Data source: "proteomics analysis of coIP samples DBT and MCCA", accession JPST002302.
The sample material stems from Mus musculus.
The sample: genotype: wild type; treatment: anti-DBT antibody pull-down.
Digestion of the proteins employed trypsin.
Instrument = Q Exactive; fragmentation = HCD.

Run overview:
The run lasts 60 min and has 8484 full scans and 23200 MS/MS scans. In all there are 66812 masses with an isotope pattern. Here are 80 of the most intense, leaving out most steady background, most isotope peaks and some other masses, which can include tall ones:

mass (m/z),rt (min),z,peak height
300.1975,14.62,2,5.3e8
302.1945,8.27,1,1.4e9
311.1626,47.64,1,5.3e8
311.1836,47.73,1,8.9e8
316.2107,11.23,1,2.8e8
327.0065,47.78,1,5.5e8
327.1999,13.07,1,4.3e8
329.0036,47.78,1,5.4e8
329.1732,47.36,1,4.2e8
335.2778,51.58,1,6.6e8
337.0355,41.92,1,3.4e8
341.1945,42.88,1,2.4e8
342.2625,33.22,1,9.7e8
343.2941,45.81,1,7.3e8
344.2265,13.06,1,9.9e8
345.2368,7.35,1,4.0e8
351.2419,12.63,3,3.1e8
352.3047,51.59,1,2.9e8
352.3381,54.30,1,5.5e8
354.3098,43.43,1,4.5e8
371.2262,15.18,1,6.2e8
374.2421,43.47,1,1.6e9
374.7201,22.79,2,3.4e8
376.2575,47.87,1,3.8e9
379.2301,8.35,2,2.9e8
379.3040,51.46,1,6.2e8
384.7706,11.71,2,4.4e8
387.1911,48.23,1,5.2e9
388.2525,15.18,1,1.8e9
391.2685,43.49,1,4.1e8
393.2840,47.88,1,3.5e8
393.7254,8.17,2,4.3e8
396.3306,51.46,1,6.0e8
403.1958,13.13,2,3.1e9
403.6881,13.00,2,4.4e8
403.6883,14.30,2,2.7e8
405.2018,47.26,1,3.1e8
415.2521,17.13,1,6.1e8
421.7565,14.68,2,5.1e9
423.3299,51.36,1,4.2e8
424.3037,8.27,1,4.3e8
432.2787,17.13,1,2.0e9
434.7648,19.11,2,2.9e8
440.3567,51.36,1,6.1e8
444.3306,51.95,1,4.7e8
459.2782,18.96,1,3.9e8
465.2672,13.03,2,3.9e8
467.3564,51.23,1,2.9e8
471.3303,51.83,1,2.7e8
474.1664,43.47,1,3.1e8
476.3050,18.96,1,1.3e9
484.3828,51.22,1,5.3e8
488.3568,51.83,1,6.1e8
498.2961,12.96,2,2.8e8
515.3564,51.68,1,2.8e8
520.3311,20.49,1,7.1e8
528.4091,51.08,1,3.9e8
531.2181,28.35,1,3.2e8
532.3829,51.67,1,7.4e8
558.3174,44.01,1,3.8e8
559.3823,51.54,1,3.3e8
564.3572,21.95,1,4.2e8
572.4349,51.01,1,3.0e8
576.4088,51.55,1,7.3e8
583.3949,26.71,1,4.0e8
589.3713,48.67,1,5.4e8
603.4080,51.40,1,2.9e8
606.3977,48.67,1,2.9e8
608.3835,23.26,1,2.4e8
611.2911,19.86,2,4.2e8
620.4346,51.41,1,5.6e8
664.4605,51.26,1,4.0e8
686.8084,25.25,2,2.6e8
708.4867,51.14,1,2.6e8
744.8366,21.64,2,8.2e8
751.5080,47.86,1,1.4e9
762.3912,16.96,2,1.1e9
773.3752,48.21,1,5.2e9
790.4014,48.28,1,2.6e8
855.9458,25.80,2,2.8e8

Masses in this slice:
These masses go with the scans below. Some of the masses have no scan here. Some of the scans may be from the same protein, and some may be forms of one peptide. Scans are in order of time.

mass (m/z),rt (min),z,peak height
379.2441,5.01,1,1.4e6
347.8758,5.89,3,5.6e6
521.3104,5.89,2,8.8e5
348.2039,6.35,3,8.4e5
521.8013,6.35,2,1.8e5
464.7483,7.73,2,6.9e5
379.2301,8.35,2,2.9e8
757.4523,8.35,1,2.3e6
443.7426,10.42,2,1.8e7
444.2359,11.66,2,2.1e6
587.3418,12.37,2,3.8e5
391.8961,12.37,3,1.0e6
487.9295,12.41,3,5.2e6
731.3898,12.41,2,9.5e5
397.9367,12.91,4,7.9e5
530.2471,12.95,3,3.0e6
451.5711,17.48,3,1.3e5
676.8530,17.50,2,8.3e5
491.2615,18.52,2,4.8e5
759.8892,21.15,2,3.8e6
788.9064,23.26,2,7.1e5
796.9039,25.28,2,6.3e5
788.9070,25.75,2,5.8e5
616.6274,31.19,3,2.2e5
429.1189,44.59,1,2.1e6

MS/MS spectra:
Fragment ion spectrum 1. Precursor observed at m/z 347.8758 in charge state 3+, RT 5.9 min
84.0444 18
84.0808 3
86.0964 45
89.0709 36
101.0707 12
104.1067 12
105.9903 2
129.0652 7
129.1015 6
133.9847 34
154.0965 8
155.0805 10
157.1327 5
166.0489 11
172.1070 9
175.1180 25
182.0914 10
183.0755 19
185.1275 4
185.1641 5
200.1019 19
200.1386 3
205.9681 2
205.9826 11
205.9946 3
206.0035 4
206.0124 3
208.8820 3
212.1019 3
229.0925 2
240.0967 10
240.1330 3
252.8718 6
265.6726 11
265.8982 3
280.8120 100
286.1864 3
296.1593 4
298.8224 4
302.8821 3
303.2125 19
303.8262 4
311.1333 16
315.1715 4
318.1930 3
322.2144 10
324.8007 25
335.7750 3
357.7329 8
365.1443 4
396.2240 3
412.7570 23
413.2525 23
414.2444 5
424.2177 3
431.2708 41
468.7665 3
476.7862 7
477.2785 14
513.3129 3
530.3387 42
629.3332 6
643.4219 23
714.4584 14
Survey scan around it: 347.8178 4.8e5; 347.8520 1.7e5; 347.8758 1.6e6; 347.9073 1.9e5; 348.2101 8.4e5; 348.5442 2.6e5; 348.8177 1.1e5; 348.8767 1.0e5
Matched peaks:
y(1) +R: 175.12
y(2) +K: 303.21
y(3) +Q: 431.27
y(4) +V: 530.34
y(4)++: 265.67
y(5) +L: 643.42
y(5)++: 322.21
y(6) +A: 714.46
y(6)++: 357.73
b(2) +AQ: 200.10
y(2)-NH3: 286.19
y(3)-NH3: 414.24
y(4)-NH3: 513.31
y(7)-NH3++: 413.25
y(8)-NH3++: 477.28
b(2)-H2O: 182.09
b(2)-NH3: 183.08
b(3)-NH3: 311.13
a(2): 172.11
internal AL-CO: 157.13
internal AL: 185.13
Imm-Q-NH3: 84.04
Imm-K-NH3: 84.08
Imm-L/I: 86.10
Imm-Q: 101.07
Interpretation: AQQALVQKR
Confidence in the match: near certain
Competing matches: nothing close
Protein: ATP synthase peripheral stalk subunit b, mitochondrial (Atp5pb, Q9CQQ7)

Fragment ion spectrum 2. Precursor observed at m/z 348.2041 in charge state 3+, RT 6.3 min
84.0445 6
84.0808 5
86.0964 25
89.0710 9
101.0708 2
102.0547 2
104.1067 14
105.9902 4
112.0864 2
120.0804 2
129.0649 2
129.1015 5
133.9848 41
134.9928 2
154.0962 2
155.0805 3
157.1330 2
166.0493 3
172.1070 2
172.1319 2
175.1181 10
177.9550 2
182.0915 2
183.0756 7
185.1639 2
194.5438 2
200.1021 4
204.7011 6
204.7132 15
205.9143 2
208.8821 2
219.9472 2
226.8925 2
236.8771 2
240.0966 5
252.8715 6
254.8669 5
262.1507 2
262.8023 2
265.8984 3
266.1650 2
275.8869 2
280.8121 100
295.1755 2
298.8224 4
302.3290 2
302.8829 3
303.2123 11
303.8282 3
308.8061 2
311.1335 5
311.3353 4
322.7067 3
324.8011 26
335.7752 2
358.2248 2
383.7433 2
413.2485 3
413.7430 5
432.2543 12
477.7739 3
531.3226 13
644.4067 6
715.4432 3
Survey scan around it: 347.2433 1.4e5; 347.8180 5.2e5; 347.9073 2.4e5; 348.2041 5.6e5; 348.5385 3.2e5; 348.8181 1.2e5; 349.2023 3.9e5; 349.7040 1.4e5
Against scan 1, the neutral mass is about 0.98 Da heavier. The peaks in common include scan 1's b(2), y(1) and y(2). Shifted by that mass, divided by the ion's charge: scan 1's y(3) to 432.25, y(4) to 531.32, y(4)++ to 266.17, y(5) to 644.41, y(5)++ to 322.71.
Matched peaks:
y(1) +R: 175.12
y(2) +K: 303.21
y(3) +Q(deam): 432.25
y(4) +V: 531.32
y(4)++: 266.17
y(5) +L: 644.41
y(5)++: 322.71
y(6) +A: 715.44
y(6)++: 358.22
b(2) +AQ: 200.10
y(7)-NH3++: 413.74
y(8)-NH3++: 477.77
b(2)-H2O: 182.09
b(2)-NH3: 183.08
b(3)-NH3: 311.13
a(2): 172.11
Imm-Q-NH3: 84.04
Imm-K-NH3: 84.08
Imm-L/I: 86.10
Imm-Q: 101.07
Imm-R-NH3: 112.09
Interpretation: AQQALVQ(deam)KR
Confidence in the match: near certain
Competing matches: nothing close
Protein: ATP synthase peripheral stalk subunit b, mitochondrial (Atp5pb, Q9CQQ7)

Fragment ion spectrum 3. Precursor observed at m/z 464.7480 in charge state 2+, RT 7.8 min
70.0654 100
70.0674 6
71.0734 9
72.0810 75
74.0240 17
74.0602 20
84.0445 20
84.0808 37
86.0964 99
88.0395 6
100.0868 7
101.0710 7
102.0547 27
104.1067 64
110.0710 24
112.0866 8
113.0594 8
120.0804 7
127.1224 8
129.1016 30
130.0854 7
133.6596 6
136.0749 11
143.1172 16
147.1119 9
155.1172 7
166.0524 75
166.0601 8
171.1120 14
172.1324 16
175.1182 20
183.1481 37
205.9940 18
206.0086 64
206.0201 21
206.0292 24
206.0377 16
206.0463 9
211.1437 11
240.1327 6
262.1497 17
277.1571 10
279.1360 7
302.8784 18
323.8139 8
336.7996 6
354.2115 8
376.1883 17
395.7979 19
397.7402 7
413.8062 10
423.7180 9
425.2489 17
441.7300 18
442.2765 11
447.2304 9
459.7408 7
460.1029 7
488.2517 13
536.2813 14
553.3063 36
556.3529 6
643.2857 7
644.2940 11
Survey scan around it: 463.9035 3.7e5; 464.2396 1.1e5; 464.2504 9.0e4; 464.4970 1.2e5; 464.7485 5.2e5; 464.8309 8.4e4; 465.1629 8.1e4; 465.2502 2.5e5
Matched peaks:
y(1) +M(ox): 166.05
y(2) +I: 279.14
y(3) +P: 376.19
b(1) +(+26)-K: 155.12
b(3) +AQ: 354.21
b(4) +A: 425.25
b(5) +Q: 553.31
b(5)++: 277.16
y(1)-CH4SO: 102.05
b(5)-NH3: 536.28
a(1): 127.12
Imm-P: 70.07
Imm-Q-NH3: 84.04
Imm-K-NH3: 84.08
Imm-L/I: 86.10
Imm-Q: 101.07
Interpretation: (+26)-KAQAQPIM(ox)
Confidence in the match: likely
Competing matches: nothing close
Protein: ATP synthase peripheral stalk subunit b, mitochondrial (Atp5pb, Q9CQQ7), if the peptide is right

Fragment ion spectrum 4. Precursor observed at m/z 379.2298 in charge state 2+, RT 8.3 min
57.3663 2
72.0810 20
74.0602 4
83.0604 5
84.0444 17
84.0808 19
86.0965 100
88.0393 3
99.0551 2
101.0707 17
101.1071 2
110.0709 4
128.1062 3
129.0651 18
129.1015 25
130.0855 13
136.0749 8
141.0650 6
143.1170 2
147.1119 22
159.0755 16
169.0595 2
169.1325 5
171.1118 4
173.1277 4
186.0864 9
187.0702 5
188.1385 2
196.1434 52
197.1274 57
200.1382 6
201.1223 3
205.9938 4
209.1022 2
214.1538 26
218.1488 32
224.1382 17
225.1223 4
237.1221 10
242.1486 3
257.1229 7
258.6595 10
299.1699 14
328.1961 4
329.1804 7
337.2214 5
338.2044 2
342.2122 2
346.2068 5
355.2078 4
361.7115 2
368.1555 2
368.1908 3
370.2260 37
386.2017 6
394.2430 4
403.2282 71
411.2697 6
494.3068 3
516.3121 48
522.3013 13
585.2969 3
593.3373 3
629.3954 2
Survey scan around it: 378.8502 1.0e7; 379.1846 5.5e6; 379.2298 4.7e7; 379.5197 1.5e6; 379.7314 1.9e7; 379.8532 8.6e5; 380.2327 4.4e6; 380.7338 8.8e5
Matched peaks:
y(1) +K: 147.11
y(2) +A: 218.15
y(3) +Q: 346.21
y(4) +G: 403.23
y(5) +L: 516.31
y(5)++: 258.66
y(6) +I: 629.40
b(2) +QI: 242.15
y(1)-H2O: 129.10
y(1)-NH3: 130.09
y(2)-H2O: 200.14
y(2)-NH3: 201.12
y(3)-H2O: 328.20
y(3)-NH3: 329.18
y(4)-NH3: 386.20
b(2)-H2O: 224.14
b(2)-NH3: 225.12
b(3)-H2O: 337.22
b(3)-NH3: 338.20
b(4)-H2O: 394.24
b(5)-H2O: 522.30
b(6)-H2O: 593.34
a(1): 101.07
a(2): 214.15
parent-H2O++: 370.23
internal LG-CO: 143.12
internal LG: 171.11
internal GQ: 186.09
internal GQA: 257.12
internal LGQ: 299.17
Imm-Q-NH3: 84.04
Imm-K-NH3: 84.08
Imm-L/I: 86.10
Imm-K: 101.11
Interpretation: QILGQAK
Confidence in the match: near certain
Competing matches: nothing close
Protein: Cytochrome c oxidase subunit NDUFA4 (Ndufa4, Q62425)

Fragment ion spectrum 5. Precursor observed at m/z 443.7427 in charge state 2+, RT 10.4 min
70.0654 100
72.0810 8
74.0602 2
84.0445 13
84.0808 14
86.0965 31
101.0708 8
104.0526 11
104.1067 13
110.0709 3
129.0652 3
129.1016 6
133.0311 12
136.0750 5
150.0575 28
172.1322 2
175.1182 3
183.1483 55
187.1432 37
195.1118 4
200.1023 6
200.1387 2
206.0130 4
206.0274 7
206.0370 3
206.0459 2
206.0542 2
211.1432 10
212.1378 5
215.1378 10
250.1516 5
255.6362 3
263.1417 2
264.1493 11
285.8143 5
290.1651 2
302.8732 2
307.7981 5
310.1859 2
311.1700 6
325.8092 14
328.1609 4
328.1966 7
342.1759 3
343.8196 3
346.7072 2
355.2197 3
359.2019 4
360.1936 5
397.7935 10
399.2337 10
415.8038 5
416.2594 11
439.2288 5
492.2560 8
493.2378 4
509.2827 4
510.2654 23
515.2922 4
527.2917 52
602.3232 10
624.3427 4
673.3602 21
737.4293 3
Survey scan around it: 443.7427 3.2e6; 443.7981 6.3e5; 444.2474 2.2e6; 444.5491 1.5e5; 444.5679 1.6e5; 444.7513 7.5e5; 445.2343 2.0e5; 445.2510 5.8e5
Matched peaks:
y(1) +M: 150.06
y(2) +I: 263.14
y(3) +P: 360.19
b(2) +KA: 200.14
b(3) +Q: 328.20
b(4) +A: 399.23
b(5) +Q: 527.29
b(5)++: 264.15
b(6) +P: 624.34
b(7) +I: 737.43
b(3)-H2O: 310.19
b(3)-NH3: 311.17
b(5)-H2O: 509.28
b(5)-NH3: 510.27
b(5)-NH3++: 255.64
internal PI-CO: 183.15
internal AQ: 200.10
internal PI: 211.14
internal QAQ: 328.16
Imm-P: 70.07
Imm-Q-NH3: 84.04
Imm-K-NH3: 84.08
Imm-L/I: 86.10
Imm-Q: 101.07
Imm-M: 104.05
Interpretation: KAQAQPIM
Confidence in the match: near certain
Competing matches: nothing close
Protein: ATP synthase peripheral stalk subunit b, mitochondrial (Atp5pb, Q9CQQ7)

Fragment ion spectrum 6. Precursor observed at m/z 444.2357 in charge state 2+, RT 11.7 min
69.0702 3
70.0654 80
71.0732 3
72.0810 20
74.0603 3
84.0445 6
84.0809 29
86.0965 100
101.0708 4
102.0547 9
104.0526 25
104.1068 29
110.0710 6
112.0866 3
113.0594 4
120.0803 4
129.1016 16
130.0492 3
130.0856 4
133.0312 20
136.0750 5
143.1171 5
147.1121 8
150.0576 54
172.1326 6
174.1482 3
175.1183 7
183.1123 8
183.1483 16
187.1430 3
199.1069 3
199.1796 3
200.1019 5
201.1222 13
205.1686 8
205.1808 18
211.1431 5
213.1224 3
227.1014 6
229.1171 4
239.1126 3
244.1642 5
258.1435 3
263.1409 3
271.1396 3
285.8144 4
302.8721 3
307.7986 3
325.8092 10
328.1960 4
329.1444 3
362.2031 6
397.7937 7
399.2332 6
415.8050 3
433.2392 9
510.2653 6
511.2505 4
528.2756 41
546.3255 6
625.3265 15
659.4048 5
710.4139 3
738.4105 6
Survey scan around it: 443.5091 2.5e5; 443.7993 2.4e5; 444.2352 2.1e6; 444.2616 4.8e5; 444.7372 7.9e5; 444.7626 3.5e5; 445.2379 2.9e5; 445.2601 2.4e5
Against scan 5, the neutral mass is about 0.99 Da heavier. Recurring here: scan 5's b(3), b(4), y(1) and y(2). Moved by the same mass: scan 5's b(5) to 528.28, b(6) to 625.33, b(7) to 738.41.
Matched peaks:
y(1) +M: 150.06
y(2) +I: 263.14
b(3) +KAQ: 328.20
b(4) +A: 399.23
b(5) +Q(deam): 528.28
b(6) +P: 625.33
b(7) +I: 738.41
b(2)-NH3: 183.11
b(5)-H2O: 510.27
b(5)-NH3: 511.25
a(7): 710.41
internal PI-CO: 183.15
internal Q(deam)P-CO: 199.11
internal AQ: 200.10
internal PI: 211.14
internal Q(deam)P: 227.10
internal AQA: 271.14
internal QAQ(deam): 329.14
Imm-P: 70.07
Imm-Q-NH3: 84.04
Imm-K-NH3: 84.08
Imm-L/I: 86.10
Imm-Q: 101.07
Imm-M: 104.05
Interpretation: KAQAQ(deam)PIM
Confidence in the match: near certain
Competing matches: nothing close
Protein: ATP synthase peripheral stalk subunit b, mitochondrial (Atp5pb, Q9CQQ7)

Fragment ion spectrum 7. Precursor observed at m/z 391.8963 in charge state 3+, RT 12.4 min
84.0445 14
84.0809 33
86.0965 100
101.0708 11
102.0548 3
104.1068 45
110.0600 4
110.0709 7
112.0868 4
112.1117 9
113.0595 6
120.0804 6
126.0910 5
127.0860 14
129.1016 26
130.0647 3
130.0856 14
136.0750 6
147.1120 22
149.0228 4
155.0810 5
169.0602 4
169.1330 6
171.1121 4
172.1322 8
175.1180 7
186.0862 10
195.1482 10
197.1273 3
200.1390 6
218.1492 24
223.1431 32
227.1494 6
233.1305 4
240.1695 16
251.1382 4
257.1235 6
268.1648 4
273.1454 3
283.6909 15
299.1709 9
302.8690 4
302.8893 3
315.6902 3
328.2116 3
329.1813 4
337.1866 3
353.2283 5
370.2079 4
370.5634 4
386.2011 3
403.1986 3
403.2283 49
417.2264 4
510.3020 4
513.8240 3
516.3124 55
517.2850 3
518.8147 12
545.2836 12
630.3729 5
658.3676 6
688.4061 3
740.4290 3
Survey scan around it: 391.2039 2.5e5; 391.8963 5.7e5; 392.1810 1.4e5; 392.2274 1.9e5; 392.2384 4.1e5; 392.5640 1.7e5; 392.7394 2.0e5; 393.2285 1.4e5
Against scan 4, this peptide measures about 416.22 Da heavier. Recurring here: scan 4's y(1), y(2), y(4) and y(5). Shifted by that mass: that scan's b(2) to 658.37 (b(5) here).
Matched peaks:
y(1) +K: 147.11
y(2) +A: 218.15
y(4) +GQ: 403.23
y(5) +L: 516.31
y(9)++: 513.82
b(3) +M(ox)LR: 417.23
b(4) +Q: 545.28
b(4)++: 273.15
b(5) +I: 658.37
y(1)-H2O: 129.10
y(1)-NH3: 130.09
y(2)-H2O: 200.14
y(3)-NH3: 329.18
y(4)-NH3: 386.20
y(7)-NH3: 740.43
b(2)-CH4SO: 197.13
b(3)-CH4SO: 353.23
a(2): 233.13
a(5): 630.37
parent-CH4SO+++: 370.56
internal LG: 171.11
internal GQ: 186.09
internal GQA: 257.12
internal LGQ: 299.17
internal LGQA: 370.21
Imm-Q-NH3: 84.04
Imm-K-NH3: 84.08
Imm-L/I: 86.10
Imm-Q: 101.07
Imm-R-NH3: 112.09
Interpretation: M(ox)LRQILGQAK
Confidence in the match: near certain
Competing matches: nothing close
Protein: Cytochrome c oxidase subunit NDUFA4 (Ndufa4, Q62425)

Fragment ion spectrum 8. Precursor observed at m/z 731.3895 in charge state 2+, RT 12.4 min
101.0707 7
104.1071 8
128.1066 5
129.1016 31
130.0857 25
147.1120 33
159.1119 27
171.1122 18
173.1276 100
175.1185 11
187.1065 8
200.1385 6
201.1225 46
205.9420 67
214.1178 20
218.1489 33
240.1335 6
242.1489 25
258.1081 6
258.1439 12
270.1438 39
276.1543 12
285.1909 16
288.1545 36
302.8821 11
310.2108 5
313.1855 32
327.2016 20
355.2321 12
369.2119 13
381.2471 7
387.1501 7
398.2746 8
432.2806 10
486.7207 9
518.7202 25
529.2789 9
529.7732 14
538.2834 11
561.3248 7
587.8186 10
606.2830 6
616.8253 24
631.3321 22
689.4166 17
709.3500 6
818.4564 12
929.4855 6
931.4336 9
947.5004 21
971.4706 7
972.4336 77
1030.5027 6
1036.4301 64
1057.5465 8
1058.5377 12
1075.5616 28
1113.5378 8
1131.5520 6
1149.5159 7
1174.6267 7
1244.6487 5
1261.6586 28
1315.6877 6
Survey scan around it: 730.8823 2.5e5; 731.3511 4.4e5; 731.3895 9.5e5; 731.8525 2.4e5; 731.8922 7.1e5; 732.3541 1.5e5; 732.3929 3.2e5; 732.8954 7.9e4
Matched peaks:
y(1) +K: 147.11
y(2) +A: 218.15
y(4) +TI: 432.28
y(5) +E: 561.32
y(6) +K: 689.42
y(7) +E: 818.46
y(8) +Q(deam): 947.50
y(9) +Q: 1075.56
y(9)++: 538.28
y(10) +V: 1174.63
y(10)++: 587.82
y(11) +S: 1261.66
y(11)++: 631.33
b(2) +SI: 201.12
b(3) +S: 288.15
b(9): 1030.50
b(10) +T: 1131.55
y(1)-H2O: 129.10
y(1)-NH3: 130.09
y(2)-H2O: 200.14
y(8)-H2O: 929.49
y(9)-H2O: 1057.55
y(9)-NH3: 1058.54
y(9)-H2O++: 529.28
y(9)-NH3++: 529.77
b(3)-H2O: 270.14
b(4)-H2O: 369.21
b(10)-H2O: 1113.54
a(2): 173.13
internal SV-CO: 159.11
internal SV: 187.11
internal EK-H2O: 240.13
internal QQ(deam): 258.11
internal EK: 258.14
internal QQ(deam)E: 387.15
Imm-Q: 101.07
Interpretation: SISVQQ(deam)EKETIAK
Confidence in the match: near certain
Competing matches: nothing close
Protein: ATP synthase peripheral stalk subunit b, mitochondrial (Atp5pb, Q9CQQ7)

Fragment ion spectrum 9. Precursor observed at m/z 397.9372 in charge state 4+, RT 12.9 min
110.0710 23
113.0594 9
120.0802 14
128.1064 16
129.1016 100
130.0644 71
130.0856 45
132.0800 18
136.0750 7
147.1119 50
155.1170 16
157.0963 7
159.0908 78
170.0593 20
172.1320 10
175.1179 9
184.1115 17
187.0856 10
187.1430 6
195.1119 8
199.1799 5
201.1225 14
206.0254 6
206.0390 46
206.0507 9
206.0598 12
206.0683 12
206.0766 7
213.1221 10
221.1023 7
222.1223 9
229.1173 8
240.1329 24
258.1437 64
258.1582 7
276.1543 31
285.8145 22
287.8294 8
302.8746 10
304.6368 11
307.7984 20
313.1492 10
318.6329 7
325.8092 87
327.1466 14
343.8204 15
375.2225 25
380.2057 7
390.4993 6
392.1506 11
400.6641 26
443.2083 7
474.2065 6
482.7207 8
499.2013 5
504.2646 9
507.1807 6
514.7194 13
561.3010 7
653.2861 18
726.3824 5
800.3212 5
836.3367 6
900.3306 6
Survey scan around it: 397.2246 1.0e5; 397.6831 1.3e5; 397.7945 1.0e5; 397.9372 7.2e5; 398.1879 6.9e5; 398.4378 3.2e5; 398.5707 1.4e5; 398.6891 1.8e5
Matched peaks:
y(1) +K: 147.11
y(2) +E: 276.15
y(3) +V: 375.22
y(4) +W: 561.30
b(2) +KE: 258.14
b(5) +EEH: 653.29
b(5)++: 327.15
b(6) +M(ox): 800.32
b(6)++: 400.66
b(8)++ +ID: 514.72
y(1)-H2O: 129.10
y(1)-NH3: 130.09
b(2)-H2O: 240.13
b(4)-NH3: 499.20
b(5)-NH3++: 318.63
b(6)-NH3++: 392.15
Imm-H: 110.07
Imm-W: 159.09
Interpretation: KEEEHM(ox)IDWVEK
Confidence in the match: near certain
Competing matches: nothing close
Protein: ATP synthase peripheral stalk subunit b, mitochondrial (Atp5pb, Q9CQQ7)

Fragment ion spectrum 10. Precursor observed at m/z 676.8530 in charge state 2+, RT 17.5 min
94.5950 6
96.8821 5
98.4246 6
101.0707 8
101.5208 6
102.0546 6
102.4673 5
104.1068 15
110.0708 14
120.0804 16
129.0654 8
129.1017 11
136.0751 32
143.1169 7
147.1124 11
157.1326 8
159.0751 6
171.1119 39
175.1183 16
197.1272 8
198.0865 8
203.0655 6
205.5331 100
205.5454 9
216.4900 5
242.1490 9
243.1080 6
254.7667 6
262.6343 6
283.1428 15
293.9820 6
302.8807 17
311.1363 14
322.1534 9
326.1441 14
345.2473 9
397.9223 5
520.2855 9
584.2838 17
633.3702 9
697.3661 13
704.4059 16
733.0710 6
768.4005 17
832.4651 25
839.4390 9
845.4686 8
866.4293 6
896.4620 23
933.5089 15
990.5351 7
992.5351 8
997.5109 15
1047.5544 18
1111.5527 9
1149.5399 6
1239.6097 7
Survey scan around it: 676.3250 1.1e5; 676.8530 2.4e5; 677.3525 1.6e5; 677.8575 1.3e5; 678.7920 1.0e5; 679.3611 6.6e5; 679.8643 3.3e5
Matched peaks:
y(1) +R: 175.12
y(2) +M(ox): 322.15
y(4) +YV: 584.28
y(5) +L: 697.37
y(6) +A: 768.40
y(7) +A: 839.44
y(8) +G: 896.46
y(9) +T: 997.51
y(11) +GG: 1111.55
y(13) +GA: 1239.61
b(2) +IG: 171.11
b(3) +A: 242.15
y(4)-CH4SO: 520.29
y(5)-CH4SO: 633.37
y(6)-CH4SO: 704.41
y(8)-CH4SO: 832.47
y(9)-CH4SO: 933.51
y(10)-CH4SO: 990.54
y(11)-CH4SO: 1047.55
a(2): 143.12
internal GAGG: 243.11
Imm-Y: 136.08
Interpretation: IGAGGTGAALYVM(ox)R
Confidence in the match: near certain
Competing matches: nothing close
Protein: Cytochrome c oxidase subunit NDUFA4 (Ndufa4, Q62425)

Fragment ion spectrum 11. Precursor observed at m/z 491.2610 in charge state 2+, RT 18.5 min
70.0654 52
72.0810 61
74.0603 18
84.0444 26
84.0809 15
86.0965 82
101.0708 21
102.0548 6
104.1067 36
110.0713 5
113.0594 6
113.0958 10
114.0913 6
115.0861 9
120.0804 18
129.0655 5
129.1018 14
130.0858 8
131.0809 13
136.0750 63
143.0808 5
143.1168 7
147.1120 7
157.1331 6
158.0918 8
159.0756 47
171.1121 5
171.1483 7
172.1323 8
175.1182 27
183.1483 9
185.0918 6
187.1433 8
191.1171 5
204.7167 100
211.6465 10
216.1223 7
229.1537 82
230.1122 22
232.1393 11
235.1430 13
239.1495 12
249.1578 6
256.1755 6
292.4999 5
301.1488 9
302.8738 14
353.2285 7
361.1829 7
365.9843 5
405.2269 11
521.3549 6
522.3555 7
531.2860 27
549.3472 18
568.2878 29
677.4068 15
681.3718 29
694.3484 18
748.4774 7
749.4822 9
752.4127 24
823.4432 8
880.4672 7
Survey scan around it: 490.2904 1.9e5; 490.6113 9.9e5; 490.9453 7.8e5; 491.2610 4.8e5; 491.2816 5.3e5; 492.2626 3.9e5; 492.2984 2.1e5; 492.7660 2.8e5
Matched peaks:
y(1) +R: 175.12
y(3) +VM: 405.23
y(4) +Y: 568.29
y(5) +L: 681.37
y(6) +A: 752.41
y(7) +A: 823.44
y(8) +G: 880.47
b(2) +TG: 159.08
b(3) +A: 230.11
b(4) +A: 301.15
y(1)-NH3: 158.09
a(1): 74.06
a(2): 131.08
Imm-V: 72.08
Imm-L/I: 86.10
Imm-Y: 136.08
Interpretation: TGAALYVMR
Confidence in the match: near certain
Competing matches: nothing close
Protein: Cytochrome c oxidase subunit NDUFA4 (Ndufa4, Q62425)

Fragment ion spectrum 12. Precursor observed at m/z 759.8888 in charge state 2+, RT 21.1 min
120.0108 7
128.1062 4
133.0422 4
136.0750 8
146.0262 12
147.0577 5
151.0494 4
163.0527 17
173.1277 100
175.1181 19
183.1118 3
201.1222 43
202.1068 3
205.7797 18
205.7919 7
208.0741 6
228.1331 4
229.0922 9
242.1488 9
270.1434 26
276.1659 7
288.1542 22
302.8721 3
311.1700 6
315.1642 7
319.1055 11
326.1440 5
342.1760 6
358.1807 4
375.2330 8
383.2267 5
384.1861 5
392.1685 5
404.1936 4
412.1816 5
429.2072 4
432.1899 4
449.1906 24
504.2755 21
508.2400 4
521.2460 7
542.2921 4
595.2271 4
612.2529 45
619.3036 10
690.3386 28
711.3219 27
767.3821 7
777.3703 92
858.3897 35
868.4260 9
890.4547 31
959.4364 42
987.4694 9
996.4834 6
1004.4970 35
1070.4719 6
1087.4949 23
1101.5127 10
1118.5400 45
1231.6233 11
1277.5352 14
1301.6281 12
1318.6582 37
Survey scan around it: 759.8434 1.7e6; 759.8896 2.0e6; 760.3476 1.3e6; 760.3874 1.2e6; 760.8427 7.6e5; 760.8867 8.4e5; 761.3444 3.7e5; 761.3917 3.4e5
Matched peaks:
y(1) +R: 175.12
y(2) +T: 276.17
y(3) +V: 375.23
y(4) +E: 504.28
y(5) +D: 619.30
y(6) +A: 690.34
y(7) +S: 777.37
y(8) +L: 890.45
y(9) +N: 1004.50
y(10) +N: 1118.54
y(11) +L: 1231.62
y(12) +S: 1318.66
b(2) +TV: 201.12
b(3) +S: 288.15
y(9)-NH3: 987.47
y(10)-NH3: 1101.51
y(12)-NH3: 1301.63
b(2)-H2O: 183.11
b(3)-H2O: 270.14
b(4)-H2O: 383.23
a(2): 173.13
internal LN: 228.13
internal NN: 229.09
internal SLN: 315.16
internal LNN: 342.18
internal SLNN: 429.21
Interpretation: TVSLNNLSADEVTR
Confidence in the match: near certain
Competing matches: nothing close
Protein: NADH dehydrogenase [ubiquinone] 1 alpha subcomplex subunit 2 (Ndufa2, Q9CQ75)

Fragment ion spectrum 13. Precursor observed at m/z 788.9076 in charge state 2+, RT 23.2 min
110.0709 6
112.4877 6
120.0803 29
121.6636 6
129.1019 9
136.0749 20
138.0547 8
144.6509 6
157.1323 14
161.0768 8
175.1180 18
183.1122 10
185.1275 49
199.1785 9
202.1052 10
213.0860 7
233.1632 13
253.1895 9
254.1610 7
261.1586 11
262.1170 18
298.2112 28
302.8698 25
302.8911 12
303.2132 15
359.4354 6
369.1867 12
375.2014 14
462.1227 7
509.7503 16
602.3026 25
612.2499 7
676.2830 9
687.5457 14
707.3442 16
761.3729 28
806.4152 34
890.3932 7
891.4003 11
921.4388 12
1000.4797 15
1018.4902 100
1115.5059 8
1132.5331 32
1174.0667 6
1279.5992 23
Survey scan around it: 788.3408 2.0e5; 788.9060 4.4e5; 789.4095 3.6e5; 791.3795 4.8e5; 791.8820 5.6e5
Matched peaks:
y(2) +RK: 303.21
y(5) +SW(ox)D: 707.34
y(6) +V: 806.42
y(7) +D: 921.44
y(8) +P: 1018.49
y(8)++: 509.75
y(9) +N: 1132.53
y(10) +F: 1279.60
b(2) +LA: 185.13
b(3) +L: 298.21
y(1)-H2O: 129.10
y(4)-H2O: 602.30
y(8)-H2O: 1000.48
y(9)-NH3: 1115.51
a(2): 157.13
internal PD: 213.09
internal LF-CO: 233.16
internal LF: 261.16
internal FN: 262.12
internal LFN: 375.20
Imm-F: 120.08
Interpretation: LALFNPDVSW(ox)DRK
Confidence in the match: likely
Competing matches: nothing close
Protein: Cytochrome c oxidase subunit NDUFA4 (Ndufa4, Q62425), if the peptide is right

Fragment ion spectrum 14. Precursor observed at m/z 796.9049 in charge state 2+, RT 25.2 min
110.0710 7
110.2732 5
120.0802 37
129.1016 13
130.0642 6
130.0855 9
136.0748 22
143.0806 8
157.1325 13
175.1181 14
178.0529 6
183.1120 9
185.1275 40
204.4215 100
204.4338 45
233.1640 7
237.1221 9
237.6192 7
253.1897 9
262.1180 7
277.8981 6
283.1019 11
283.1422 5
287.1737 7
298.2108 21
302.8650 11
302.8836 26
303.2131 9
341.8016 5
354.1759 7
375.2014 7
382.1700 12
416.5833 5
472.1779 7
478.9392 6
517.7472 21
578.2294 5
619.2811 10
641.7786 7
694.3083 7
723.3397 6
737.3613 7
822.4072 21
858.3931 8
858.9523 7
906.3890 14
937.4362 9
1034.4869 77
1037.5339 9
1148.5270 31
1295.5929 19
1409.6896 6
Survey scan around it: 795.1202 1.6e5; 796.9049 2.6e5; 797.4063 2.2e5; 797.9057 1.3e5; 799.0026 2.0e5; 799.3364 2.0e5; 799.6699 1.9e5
Matched peaks:
y(2) +RK: 303.21
y(5) +SW(diox)D: 723.34
y(6) +V: 822.41
y(7) +D: 937.44
y(8) +P: 1034.49
y(8)++: 517.75
y(9) +N: 1148.53
y(10) +F: 1295.59
b(2) +LA: 185.13
b(3) +L: 298.21
y(1)-H2O: 129.10
y(1)-NH3: 130.09
y(4)-NH3: 619.28
a(2): 157.13
internal FN: 262.12
internal LFN: 375.20
Imm-F: 120.08
Interpretation: LALFNPDVSW(diox)DRK
Confidence in the match: very likely
Competing matches: nothing close
Protein: Cytochrome c oxidase subunit NDUFA4 (Ndufa4, Q62425)

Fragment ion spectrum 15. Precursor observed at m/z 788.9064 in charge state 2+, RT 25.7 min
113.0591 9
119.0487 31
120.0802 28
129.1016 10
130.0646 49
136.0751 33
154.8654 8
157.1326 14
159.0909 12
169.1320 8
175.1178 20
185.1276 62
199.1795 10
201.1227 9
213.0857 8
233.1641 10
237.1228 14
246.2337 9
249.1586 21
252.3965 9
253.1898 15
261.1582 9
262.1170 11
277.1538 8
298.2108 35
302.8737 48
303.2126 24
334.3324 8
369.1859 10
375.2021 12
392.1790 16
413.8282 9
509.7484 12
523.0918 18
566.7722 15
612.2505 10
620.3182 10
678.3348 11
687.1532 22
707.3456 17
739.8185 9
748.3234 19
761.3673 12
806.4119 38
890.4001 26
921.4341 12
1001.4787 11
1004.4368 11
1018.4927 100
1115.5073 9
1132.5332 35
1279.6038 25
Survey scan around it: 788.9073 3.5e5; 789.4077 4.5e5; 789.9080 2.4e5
Against scan 14, the neutral mass is about 16.00 Da lighter. Shared peaks include scan 14's b(2), b(3) and y(2). Shifted by that mass, divided by the ion's charge: scan 14's y(5) to 707.35, y(6) to 806.41, y(7) to 921.43, y(8) to 1018.49, y(8)++ to 509.75.
Matched peaks:
y(2) +RK: 303.21
y(4) +W(ox)D: 620.32
y(5) +S: 707.35
y(6) +V: 806.41
y(7) +D: 921.43
y(8) +P: 1018.49
y(8)++: 509.75
y(9) +N: 1132.53
y(9)++: 566.77
y(10) +F: 1279.60
b(2) +LA: 185.13
b(3) +L: 298.21
y(1)-H2O: 129.10
y(9)-NH3: 1115.51
a(2): 157.13
internal PD: 213.09
internal LF-CO: 233.16
internal LF: 261.16
internal FN: 262.12
internal LFN: 375.20
Imm-F: 120.08
Imm-W: 159.09
Interpretation: LALFNPDVSW(ox)DRK
Confidence in the match: likely
Competing matches: nothing close
Protein: Cytochrome c oxidase subunit NDUFA4 (Ndufa4, Q62425), if the peptide is right

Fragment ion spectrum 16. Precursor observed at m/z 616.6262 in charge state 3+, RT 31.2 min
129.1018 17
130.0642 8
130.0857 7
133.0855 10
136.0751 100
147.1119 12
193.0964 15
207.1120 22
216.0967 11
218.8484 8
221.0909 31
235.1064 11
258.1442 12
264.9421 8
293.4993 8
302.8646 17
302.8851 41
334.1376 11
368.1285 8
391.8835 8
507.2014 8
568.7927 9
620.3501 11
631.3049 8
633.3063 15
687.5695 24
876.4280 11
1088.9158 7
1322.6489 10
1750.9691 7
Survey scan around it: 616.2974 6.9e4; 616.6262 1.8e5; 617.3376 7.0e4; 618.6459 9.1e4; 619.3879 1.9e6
Matched peaks:
y(1) +K: 147.11
y(5): 633.31
y(7) +DK: 876.43
y(9)++ +FI: 568.79
y(11) +GE: 1322.65
b(2) +YG: 221.09
y(1)-H2O: 129.10
y(1)-NH3: 130.09
y(2)-H2O: 258.14
a(2): 193.10
internal SF-CO: 207.11
internal GAS: 216.10
internal SF: 235.11
internal FGE: 334.14
Imm-Y: 136.08
Interpretation: YGASFGEFIDKLN(deam)EEK
Confidence in the match: very likely
Competing matches: nothing close
Protein: ATP synthase peripheral stalk subunit b, mitochondrial (Atp5pb, Q9CQQ7)

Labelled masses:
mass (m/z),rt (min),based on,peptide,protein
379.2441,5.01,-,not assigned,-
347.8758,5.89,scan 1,AQQALVQKR,Atp5pb
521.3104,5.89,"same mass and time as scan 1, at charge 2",AQQALVQKR,Atp5pb
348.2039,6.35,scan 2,AQQALVQ(deam)KR,Atp5pb
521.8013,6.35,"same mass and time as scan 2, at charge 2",AQQALVQ(deam)KR,Atp5pb
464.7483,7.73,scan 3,(+26)-KAQAQPIM(ox) (uncertain),"Atp5pb, if the peptide is right"
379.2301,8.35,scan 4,QILGQAK,Ndufa4
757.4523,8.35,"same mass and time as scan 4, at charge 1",QILGQAK,Ndufa4
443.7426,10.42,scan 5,KAQAQPIM,Atp5pb
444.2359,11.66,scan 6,KAQAQ(deam)PIM,Atp5pb
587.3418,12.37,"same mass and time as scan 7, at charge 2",M(ox)LRQILGQAK,Ndufa4
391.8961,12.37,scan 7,M(ox)LRQILGQAK,Ndufa4
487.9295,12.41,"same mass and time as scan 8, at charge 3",SISVQQ(deam)EKETIAK,Atp5pb
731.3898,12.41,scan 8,SISVQQ(deam)EKETIAK,Atp5pb
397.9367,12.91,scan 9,KEEEHM(ox)IDWVEK,Atp5pb
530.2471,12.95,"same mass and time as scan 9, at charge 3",KEEEHM(ox)IDWVEK,Atp5pb
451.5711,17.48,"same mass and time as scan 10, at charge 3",IGAGGTGAALYVM(ox)R,Ndufa4
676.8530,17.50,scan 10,IGAGGTGAALYVM(ox)R,Ndufa4
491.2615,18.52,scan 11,TGAALYVMR,Ndufa4
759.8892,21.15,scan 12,TVSLNNLSADEVTR,Ndufa2
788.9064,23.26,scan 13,LALFNPDVSW(ox)DRK (uncertain),"Ndufa4, if the peptide is right"
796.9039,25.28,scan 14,LALFNPDVSW(diox)DRK,Ndufa4
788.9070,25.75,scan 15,LALFNPDVSW(ox)DRK (uncertain),"Ndufa4, if the peptide is right"
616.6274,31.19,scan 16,YGASFGEFIDKLN(deam)EEK,Atp5pb
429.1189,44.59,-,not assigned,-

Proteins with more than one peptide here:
- Scans 1, 2, 5, 6, 8, 9 and 16: 5 peptides of ATP synthase peripheral stalk subunit b, mitochondrial (Atp5pb, Q9CQQ7). These scans cover residues 116-131, 155-163, 210-221, 226-238 and 249-256 of its 256 residues. Scan 3 may belong here too.
- Scans 4, 7, 10, 11 and 14: 5 peptides of Cytochrome c oxidase subunit NDUFA4 (Ndufa4, Q62425). These scans cover residues 1-10 and 22-48 of its 82 residues. Scans 13 and 15 may belong here too.